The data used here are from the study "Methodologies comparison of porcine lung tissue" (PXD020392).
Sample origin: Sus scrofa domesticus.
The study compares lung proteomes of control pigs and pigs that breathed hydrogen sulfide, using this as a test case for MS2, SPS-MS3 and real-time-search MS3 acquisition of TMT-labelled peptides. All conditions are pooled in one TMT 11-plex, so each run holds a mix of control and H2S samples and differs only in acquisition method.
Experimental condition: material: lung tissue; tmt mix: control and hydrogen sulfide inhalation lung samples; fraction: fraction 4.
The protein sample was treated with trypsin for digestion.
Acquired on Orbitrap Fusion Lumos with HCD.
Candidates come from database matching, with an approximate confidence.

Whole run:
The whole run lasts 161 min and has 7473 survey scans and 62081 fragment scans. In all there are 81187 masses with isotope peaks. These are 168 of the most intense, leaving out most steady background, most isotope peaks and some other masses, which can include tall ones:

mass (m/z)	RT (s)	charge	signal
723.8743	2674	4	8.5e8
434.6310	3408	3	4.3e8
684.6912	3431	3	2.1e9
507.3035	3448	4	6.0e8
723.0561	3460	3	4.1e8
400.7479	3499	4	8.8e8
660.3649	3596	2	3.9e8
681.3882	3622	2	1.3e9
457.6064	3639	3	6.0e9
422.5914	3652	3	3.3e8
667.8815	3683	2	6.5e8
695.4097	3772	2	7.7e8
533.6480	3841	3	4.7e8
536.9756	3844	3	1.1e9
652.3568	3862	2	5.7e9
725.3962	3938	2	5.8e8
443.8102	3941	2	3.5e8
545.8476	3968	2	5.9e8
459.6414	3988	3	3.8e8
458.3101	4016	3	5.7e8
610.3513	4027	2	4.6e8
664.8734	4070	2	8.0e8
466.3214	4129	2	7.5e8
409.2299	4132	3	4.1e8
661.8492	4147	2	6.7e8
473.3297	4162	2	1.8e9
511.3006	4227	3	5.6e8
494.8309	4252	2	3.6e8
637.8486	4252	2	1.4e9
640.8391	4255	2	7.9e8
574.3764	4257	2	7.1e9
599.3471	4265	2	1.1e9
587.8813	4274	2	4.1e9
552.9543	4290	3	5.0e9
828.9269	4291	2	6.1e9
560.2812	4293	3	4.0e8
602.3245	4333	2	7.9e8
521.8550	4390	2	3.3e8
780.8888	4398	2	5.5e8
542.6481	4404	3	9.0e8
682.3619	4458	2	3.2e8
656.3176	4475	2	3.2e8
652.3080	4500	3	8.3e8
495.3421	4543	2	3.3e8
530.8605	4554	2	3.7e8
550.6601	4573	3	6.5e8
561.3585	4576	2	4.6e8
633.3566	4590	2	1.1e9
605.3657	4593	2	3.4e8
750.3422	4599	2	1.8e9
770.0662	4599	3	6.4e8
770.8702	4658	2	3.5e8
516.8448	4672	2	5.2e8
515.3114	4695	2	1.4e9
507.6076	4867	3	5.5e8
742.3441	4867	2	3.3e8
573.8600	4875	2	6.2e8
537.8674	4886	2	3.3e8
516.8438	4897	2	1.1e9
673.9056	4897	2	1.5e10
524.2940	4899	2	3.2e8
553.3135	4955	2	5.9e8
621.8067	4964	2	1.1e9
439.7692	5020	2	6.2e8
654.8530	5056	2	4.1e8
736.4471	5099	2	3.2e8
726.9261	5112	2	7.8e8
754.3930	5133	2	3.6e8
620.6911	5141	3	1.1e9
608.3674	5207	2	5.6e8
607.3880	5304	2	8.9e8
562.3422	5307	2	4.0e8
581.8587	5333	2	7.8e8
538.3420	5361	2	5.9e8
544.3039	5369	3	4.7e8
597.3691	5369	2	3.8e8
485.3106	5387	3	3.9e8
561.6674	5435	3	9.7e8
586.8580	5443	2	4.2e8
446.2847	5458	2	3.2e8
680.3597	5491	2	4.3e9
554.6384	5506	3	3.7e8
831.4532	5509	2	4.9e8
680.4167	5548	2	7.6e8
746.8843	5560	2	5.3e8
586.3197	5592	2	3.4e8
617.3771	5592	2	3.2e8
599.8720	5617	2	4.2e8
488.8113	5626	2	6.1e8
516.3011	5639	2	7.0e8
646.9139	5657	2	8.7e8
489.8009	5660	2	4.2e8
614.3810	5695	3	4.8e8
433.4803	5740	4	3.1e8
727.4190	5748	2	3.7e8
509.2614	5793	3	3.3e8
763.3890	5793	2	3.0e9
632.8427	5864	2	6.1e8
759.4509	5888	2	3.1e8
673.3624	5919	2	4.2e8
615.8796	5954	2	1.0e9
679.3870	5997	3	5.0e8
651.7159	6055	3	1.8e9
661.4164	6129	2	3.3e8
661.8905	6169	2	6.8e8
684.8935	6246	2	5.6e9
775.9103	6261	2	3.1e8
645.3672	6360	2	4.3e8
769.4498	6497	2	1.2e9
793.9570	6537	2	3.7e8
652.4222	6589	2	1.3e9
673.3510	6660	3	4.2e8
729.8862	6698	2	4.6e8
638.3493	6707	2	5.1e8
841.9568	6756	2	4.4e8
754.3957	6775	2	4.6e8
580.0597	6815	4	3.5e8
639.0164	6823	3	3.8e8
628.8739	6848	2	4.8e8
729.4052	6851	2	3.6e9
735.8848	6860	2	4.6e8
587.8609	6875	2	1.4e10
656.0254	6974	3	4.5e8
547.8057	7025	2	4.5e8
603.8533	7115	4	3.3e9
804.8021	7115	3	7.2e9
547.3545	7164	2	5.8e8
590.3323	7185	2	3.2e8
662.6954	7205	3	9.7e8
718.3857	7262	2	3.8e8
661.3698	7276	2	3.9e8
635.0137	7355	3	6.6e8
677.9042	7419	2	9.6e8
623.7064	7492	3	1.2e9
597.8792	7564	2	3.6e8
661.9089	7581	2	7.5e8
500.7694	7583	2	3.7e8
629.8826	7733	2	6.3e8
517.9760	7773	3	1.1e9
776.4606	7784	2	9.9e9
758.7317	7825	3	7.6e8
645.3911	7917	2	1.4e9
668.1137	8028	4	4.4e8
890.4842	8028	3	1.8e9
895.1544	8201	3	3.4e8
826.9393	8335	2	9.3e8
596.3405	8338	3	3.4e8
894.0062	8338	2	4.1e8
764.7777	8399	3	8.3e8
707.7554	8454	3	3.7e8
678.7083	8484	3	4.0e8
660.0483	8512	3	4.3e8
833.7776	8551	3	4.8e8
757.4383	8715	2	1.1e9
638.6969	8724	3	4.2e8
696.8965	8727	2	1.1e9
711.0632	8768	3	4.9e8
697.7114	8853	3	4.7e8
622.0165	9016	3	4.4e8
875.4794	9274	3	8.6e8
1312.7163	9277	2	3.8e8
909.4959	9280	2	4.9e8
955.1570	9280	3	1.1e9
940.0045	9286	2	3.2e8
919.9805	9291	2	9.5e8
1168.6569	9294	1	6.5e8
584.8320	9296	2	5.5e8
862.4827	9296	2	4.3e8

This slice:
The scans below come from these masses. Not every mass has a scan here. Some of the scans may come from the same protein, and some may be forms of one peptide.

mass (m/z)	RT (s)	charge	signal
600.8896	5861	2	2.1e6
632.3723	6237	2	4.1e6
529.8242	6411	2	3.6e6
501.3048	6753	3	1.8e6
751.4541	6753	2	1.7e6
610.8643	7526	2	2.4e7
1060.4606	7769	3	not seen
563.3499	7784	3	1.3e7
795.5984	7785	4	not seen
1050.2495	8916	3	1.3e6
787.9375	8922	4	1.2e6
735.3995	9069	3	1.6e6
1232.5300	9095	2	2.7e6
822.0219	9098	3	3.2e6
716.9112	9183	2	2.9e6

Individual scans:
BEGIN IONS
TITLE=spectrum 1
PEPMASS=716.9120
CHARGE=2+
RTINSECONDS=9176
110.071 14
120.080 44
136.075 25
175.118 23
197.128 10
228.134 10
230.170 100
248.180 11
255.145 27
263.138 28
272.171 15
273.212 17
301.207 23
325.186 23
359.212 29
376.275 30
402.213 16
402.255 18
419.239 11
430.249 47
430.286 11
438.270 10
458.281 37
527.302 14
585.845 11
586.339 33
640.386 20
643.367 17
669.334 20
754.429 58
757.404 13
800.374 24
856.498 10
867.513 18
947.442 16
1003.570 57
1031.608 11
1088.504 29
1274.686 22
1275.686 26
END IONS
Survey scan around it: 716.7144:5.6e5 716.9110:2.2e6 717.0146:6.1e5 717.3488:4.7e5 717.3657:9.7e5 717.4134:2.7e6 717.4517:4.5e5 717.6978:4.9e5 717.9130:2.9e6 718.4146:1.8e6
Interpretation: [+229.1629]-AEPLNLFRPF
Estimated confidence: confident, 99%
Lower-ranked matches: -
Peak annotations: immonium F 120.080, tag ion 230.170, y2 263.138, a1 273.212, b1 301.207, int PLN 325.186, y3-NH3 402.213, a2 402.255, y3 419.239, b2 430.249, int PLNL 438.270, b3 527.302, b8^2 585.845, b4 640.386, b5 754.429, b6 867.513, y8 1003.570

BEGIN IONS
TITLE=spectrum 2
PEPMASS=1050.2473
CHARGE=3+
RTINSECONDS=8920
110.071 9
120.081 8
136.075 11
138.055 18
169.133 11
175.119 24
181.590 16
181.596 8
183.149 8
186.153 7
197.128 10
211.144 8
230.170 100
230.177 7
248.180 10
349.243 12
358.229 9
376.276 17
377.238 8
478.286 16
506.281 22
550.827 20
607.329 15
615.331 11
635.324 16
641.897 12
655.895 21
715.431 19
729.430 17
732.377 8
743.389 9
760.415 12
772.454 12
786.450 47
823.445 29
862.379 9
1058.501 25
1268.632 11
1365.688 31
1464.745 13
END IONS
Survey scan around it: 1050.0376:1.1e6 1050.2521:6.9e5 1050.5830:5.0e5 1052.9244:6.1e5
Interpretation: [+229.1629]-QQEQK[+229.1629]PLFNVIPPIPVGSENWNR
Estimated confidence: confident, 99%
Lower-ranked matches: -
Peak annotations: immonium F 120.081, y1 175.119, tag ion 230.170, b1 358.229, b5^2 550.827, b3 615.331, b7^2 655.895, b8^2 729.430, b4 743.389, b9^2 786.450, y7 862.379, y9 1058.501, y11 1268.632, y12 1365.688
Probable second peptide in the scan: [+229.1629]-FEEPVSTQEPGSFLFR, 2+, precursor 1050.04. Ions: b2 506.281, b3 635.324, b4 732.377, y7 823.445, y13 1464.745

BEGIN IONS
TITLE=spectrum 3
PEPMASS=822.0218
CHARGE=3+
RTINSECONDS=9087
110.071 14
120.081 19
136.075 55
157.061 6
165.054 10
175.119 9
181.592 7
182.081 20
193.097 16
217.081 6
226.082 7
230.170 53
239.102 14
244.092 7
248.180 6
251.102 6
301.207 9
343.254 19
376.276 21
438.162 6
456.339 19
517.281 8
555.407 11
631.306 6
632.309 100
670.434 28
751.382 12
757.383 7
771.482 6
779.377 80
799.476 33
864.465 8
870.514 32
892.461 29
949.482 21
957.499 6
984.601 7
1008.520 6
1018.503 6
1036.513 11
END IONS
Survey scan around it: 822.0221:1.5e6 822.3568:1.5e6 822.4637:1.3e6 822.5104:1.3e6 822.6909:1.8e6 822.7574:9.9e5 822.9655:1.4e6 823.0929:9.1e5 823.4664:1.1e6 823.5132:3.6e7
Interpretation: [+229.1629]-ASEDFLGSSSGYSSEDDYVGY
Estimated confidence: fairly confident, 90%
Lower-ranked matches: -
Peak annotations: immonium F 120.081, immonium Y 136.075, y1 182.081, int SE 217.081, tag ion 230.170, y2 239.102, int YS 251.102, b1 301.207, b3 517.281, b4 632.309, a5 751.382, b5 779.377, a6 864.465, b6 892.461, b7 949.482, a8 1008.520, b8-H2O 1018.503, b8 1036.513

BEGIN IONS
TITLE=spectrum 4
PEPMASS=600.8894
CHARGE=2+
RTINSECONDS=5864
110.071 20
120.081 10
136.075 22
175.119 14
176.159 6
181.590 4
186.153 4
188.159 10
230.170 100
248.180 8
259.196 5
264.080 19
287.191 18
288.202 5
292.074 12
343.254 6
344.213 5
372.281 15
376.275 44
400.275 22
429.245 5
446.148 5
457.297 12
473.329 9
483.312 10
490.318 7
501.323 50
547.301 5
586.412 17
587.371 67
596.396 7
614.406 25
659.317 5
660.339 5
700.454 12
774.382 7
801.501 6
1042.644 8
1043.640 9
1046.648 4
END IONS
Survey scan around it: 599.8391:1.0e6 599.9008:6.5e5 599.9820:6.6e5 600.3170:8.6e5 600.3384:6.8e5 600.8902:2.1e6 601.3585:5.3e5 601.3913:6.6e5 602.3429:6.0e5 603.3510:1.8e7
Interpretation: [+229.1629]-GLTLPNK[+229.1629]
Estimated confidence: fairly confident, 90%
Lower-ranked matches: -
Peak annotations: tag ion 230.170, a1 259.196, b1 287.191, a2 372.281, y1 376.275, b2 400.275, a3 473.329, b3-H2O 483.312, y2 490.318, b3 501.323, a4 586.412, y3 587.371, b4-H2O 596.396, b4 614.406, y4 700.454, y5 801.501

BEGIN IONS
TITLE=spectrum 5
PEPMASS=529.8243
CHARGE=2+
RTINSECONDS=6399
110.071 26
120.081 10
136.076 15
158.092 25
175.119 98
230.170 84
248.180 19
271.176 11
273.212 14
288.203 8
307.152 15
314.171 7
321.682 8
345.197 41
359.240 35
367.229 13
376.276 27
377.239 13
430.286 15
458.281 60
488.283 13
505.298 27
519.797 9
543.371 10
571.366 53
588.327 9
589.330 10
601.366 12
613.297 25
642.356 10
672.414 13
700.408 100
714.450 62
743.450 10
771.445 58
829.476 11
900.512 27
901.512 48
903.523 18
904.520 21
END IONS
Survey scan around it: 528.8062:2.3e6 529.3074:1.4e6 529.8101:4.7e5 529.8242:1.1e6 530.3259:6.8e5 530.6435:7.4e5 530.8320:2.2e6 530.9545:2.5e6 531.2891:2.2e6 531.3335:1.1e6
Interpretation: [+229.1629]-DLIEAIR
Estimated confidence: leaning, 75%
Lower-ranked matches: [+229.1629]-DLLEALR (doubtful, 20%)
Peak annotations (top candidate): y1-NH3 158.092, y1 175.119, tag ion 230.170, y2-NH3 271.176, y2 288.203, int IEA 314.171, b1 345.197, y3 359.240, a2 430.286, b2 458.281, y4 488.283, a3 543.371, b3 571.366, y5 601.366, a4 672.414, b4 700.408, y6 714.450, a5 743.450, b5 771.445

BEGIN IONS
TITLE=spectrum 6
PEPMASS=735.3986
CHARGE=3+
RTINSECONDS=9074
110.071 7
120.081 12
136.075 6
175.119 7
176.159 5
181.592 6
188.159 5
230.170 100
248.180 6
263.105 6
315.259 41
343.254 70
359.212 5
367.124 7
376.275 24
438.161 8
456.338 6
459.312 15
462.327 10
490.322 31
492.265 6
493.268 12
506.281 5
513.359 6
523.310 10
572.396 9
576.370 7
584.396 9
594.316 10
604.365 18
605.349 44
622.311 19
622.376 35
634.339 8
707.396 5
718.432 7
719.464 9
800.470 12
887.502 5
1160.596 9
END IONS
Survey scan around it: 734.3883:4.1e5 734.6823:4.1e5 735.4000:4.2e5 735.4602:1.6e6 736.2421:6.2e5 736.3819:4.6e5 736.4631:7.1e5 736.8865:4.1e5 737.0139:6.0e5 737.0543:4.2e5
Interpretation: no peptide assigned

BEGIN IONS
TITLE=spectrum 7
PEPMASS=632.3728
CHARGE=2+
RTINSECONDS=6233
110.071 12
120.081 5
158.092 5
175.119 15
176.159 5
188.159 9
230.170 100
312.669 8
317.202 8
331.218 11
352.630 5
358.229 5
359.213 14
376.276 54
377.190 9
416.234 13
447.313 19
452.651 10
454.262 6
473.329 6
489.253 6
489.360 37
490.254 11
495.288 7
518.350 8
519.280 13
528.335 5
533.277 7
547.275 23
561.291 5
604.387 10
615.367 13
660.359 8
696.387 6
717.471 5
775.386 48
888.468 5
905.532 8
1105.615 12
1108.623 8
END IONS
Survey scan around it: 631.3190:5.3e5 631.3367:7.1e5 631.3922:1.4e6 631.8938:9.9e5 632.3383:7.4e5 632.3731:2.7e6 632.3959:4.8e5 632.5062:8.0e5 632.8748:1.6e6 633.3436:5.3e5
Interpretation: [+229.1629]-EGMIDIK[+229.1629]
Estimated confidence: confident, 99%
Lower-ranked matches: -
Peak annotations: tag ion 230.170, a1 331.218, b1 359.213, y1 376.276, b2 416.234, y2 489.360, a3 519.280, b3 547.275, y3 604.387, b4 660.359, y4 717.471, b5 775.386, b6 888.468, y6 905.532

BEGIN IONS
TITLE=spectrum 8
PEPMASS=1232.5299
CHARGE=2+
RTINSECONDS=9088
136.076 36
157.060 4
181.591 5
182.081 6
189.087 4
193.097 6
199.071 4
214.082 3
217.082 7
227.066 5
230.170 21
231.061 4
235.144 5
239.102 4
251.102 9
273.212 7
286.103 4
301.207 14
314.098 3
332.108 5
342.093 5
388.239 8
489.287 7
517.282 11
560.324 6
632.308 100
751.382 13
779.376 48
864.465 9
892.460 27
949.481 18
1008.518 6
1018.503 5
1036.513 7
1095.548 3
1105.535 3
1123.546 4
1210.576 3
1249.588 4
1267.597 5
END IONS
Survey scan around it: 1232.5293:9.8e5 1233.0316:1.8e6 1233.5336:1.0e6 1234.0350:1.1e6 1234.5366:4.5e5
Same neutral mass as scan 3, at another charge and at about the same time. Shared peaks include that scan's b3, b4, b5, b6, b7, b8, y1 and y2.
Interpretation: [+229.1629]-ASEDFLGSSSGYSSEDDYVGY
Estimated confidence: confident, 99%
Lower-ranked matches: -
Peak annotations: immonium Y 136.076, y1 182.081, int SE-CO 189.087, int SE-H2O 199.071, int SE 217.082, tag ion 230.170, int DD 231.061, y2 239.102, int YS 251.102, a1 273.212, b1 301.207, int SED-H2O 314.098, int SED 332.108, b2 388.239, a3 489.287, b3 517.282, b4 632.308, a5 751.382, b5 779.376, a6 864.465, b6 892.460, b7 949.481, a8 1008.518, b8-H2O 1018.503, b8 1036.513, a9 1095.548, b9-H2O 1105.535, b9 1123.546, b10 1210.576, b11-H2O 1249.588, b11 1267.597

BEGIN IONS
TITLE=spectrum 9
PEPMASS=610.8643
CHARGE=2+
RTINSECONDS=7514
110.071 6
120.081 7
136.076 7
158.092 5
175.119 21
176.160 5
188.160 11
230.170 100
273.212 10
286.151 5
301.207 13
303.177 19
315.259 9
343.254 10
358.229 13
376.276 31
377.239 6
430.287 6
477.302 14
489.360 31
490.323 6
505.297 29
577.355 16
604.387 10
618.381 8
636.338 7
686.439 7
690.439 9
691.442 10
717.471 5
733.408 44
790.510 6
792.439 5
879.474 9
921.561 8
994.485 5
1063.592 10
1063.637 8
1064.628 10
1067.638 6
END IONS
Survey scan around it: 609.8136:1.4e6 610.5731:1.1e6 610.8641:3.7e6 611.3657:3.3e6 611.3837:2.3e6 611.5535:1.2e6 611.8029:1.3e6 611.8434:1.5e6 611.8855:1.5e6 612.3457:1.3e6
Interpretation: [+229.1629]-IFSIVEQR
Estimated confidence: fairly confident, 85%
Lower-ranked matches: anything else (doubtful, 15%)
Peak annotations: immonium F 120.081, y1-NH3 158.092, y1 175.119, tag ion 230.170, y2-NH3 286.151, y2 303.177, a1 315.259, b1 343.254, b2 490.323, b3 577.355, b4 690.439
Probable second peptide in the scan: [+229.1629]-AGFLDLK[+229.1629], 2+, precursor 611.38. Ions: b2 358.229, y1 376.276, y2 489.360, b3 505.297, y3 604.387, b4 618.381, y4 717.471, b5 733.408, y6 921.561

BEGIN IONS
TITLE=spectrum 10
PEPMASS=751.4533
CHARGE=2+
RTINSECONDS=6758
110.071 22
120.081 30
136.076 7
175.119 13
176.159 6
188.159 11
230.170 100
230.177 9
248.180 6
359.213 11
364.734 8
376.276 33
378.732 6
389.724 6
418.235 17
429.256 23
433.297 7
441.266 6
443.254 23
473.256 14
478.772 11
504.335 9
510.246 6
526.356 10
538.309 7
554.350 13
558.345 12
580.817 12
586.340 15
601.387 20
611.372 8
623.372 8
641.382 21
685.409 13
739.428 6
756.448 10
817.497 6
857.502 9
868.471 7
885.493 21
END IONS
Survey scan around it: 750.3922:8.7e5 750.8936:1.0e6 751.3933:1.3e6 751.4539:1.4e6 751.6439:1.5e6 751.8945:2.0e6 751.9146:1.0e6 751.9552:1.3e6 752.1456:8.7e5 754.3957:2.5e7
Interpretation: [+229.1629]-ENLVAEIQK[+229.1629]
Estimated confidence: confident, 99%
Lower-ranked matches: -
Peak annotations: tag ion 230.170, b1 359.213, y1 376.276, b2 473.256, y2 504.335, a3 558.345, b3 586.340, b4 685.409, b5 756.448, y5 817.497, b6 885.493

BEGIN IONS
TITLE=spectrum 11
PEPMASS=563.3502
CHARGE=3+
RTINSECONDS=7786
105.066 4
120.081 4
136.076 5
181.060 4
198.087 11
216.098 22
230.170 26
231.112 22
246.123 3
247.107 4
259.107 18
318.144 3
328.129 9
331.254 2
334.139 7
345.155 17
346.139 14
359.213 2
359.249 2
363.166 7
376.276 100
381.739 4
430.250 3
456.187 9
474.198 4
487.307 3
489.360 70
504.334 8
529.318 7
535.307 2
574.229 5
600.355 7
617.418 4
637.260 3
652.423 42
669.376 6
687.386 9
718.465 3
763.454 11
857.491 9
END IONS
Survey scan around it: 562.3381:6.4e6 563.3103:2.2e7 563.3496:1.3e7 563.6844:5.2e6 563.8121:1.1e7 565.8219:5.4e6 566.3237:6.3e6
Interpretation: [+229.1629]-EAVASLGLTLQK[+229.1629]
Estimated confidence: confident, 99%
Lower-ranked matches: -
Peak annotations: tag ion 230.170, b1 359.213, y1-NH3 359.249, y1 376.276, b2 430.250, y2-NH3 487.307, y2 504.334, b3 529.318, b4 600.355, y3 617.418, b5-H2O 669.376, b5 687.386, y4 718.465, b7 857.491

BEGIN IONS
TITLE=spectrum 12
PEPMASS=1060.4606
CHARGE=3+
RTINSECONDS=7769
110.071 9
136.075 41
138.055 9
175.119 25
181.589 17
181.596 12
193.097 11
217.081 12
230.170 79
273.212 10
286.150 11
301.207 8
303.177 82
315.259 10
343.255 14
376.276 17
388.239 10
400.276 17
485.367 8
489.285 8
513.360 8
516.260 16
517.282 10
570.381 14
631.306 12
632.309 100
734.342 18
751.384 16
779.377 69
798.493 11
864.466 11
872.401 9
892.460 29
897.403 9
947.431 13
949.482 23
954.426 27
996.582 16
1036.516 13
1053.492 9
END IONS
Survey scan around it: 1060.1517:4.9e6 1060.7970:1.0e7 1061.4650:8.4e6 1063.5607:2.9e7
Relative to scan 8, the neutral mass is about 715.31 Da heavier. Shared peaks include that scan's b1, b2, b3, b4, b5, b6, b7 and b8. Shifted by that mass: that scan's y1 to 897.403 (y7 here), y2 to 954.426 (y8 here).
Interpretation: [+229.1629]-ASEDFLGSSSGYSSEDDYVGYSQTDQR
Estimated confidence: confident, 99%
Lower-ranked matches: -
Peak annotations: immonium Y 136.075, y1 175.119, int SE 217.081, tag ion 230.170, a1 273.212, y2-NH3 286.150, b1 301.207, y2 303.177, b2 388.239, a3 489.285, b3 517.282, b4 632.309, y6 734.342, a5 751.384, b5 779.377, a6 864.466, b6 892.460, y7 897.403, b7 949.482, y8 954.426, b8 1036.516, y9 1053.492

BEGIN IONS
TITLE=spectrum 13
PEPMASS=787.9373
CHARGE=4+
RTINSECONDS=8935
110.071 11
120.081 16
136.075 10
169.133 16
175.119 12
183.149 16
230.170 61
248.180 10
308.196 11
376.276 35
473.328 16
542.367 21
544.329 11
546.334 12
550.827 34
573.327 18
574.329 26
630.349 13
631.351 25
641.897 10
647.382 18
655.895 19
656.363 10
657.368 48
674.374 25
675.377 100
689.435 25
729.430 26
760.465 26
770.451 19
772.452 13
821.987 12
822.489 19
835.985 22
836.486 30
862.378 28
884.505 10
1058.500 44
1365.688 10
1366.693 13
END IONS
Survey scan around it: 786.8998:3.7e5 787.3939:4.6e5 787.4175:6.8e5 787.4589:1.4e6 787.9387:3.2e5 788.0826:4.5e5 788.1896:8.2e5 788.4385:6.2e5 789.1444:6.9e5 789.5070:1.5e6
Same neutral mass as scan 2, at another charge and at about the same time. The peaks in common include that scan's b5^2, b7^2, b8^2, y1, y7, y9 and y12.
Interpretation: [+229.1629]-QQEQK[+229.1629]PLFNVIPPIPVGSENWNR
Estimated confidence: fairly confident, 90%
Lower-ranked matches: -
Peak annotations: immonium F 120.081, y1 175.119, tag ion 230.170, int IPP 308.196, b5^2 550.827, b7-NH3^2 647.382, b7^2 655.895, b8^2 729.430, b10^2 835.985, b10^2 13C 836.486, y7 862.378, y9 1058.500, y12 1365.688, y12 13C 1366.693

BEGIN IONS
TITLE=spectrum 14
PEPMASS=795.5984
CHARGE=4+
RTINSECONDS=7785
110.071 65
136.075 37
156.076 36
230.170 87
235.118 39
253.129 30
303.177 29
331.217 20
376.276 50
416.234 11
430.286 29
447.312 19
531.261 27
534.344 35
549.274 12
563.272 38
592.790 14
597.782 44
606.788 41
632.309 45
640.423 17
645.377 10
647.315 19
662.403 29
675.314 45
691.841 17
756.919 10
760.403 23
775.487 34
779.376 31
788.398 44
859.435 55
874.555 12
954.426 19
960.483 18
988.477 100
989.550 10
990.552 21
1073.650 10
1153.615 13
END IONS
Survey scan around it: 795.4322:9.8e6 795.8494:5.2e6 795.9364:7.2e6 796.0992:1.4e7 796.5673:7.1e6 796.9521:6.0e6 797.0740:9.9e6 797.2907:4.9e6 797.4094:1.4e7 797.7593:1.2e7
The same neutral mass as scan 12, at another charge and at about the same time. Shared peaks include scan 12's b4, b5, y2 and y8.
Interpretation: [+229.1629]-ASEDFLGSSSGYSSEDDYVGYSQTDQR
Estimated confidence: tentative, 60%
Lower-ranked matches: anything else (tentative, 40%)
Peak annotations: immonium Y 136.075, tag ion 230.170, y2 303.177, b4 632.309, y5 647.315, b5 779.376, y8 954.426
Probable second peptide in the scan: [+229.1629]-ADDSGLAEHSVAQVLQSAK[+229.1629], 3+, precursor 795.43. Ions: y1 376.276, b2 416.234, y2 447.312, b3 531.261, y3 534.344, y4 662.403, b5 675.314, y5 775.487, b6 788.398, b7 859.435, y6 874.555, b8 988.477, y8 1073.650

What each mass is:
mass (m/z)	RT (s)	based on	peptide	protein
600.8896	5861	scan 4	[+229.1629]-GLTLPNK[+229.1629]	ITPRIP
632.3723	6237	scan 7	[+229.1629]-EGMIDIK[+229.1629]	Ras-related protein Rab-6B (A0A4X1TPZ6)
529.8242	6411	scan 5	[+229.1629]-DLIEAIR (I or L uncertain)	ITPRIP
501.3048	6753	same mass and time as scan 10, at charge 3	[+229.1629]-ENLVAEIQK[+229.1629]	Histidine--tRNA ligase, cytoplasmic (A0A480N6R5)
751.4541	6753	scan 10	[+229.1629]-ENLVAEIQK[+229.1629]	Histidine--tRNA ligase, cytoplasmic (A0A480N6R5)
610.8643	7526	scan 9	[+229.1629]-IFSIVEQR	Histidine--tRNA ligase, cytoplasmic (A0A480N6R5)
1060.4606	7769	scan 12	[+229.1629]-ASEDFLGSSSGYSSEDDYVGYSQTDQR	SUN2
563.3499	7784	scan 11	[+229.1629]-EAVASLGLTLQK[+229.1629]	SUN2
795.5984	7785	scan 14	[+229.1629]-ASEDFLGSSSGYSSEDDYVGYSQTDQR (uncertain)	SUN2, if the peptide is right
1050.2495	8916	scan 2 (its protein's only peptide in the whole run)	[+229.1629]-QQEQK[+229.1629]PLFNVIPPIPVGSENWNR	NR3C1 (rests on one peptide)
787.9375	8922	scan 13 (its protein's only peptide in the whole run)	[+229.1629]-QQEQK[+229.1629]PLFNVIPPIPVGSENWNR	NR3C1 (rests on one peptide)
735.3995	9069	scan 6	unlabelled	-
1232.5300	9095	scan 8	[+229.1629]-ASEDFLGSSSGYSSEDDYVGY	SUN2
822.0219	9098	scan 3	[+229.1629]-ASEDFLGSSSGYSSEDDYVGY	SUN2
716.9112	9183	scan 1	[+229.1629]-AEPLNLFRPF	ITPRIP

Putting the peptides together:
- Scans 1, 4 and 5: 3 peptides of Inositol 1,4,5-trisphosphate receptor-interacting protein (ITPRIP, A0A8D0Z148). These scans cover residues 163-169, 200-206 and 528-537 of its 583 residues.
- Scans 3, 8, 11 and 12: 3 peptides of Sad1 and UNC84 domain containing 2 (SUN2, A0A0B8RT38). These scans cover residues 136-162 and 519-530 of its 730 residues. Scan 14 may belong here too.
- Scans 9 and 10: 2 peptides of Histidine--tRNA ligase, cytoplasmic (A0A480N6R5). These scans cover residues 389-396 and 492-500 of its 505 residues.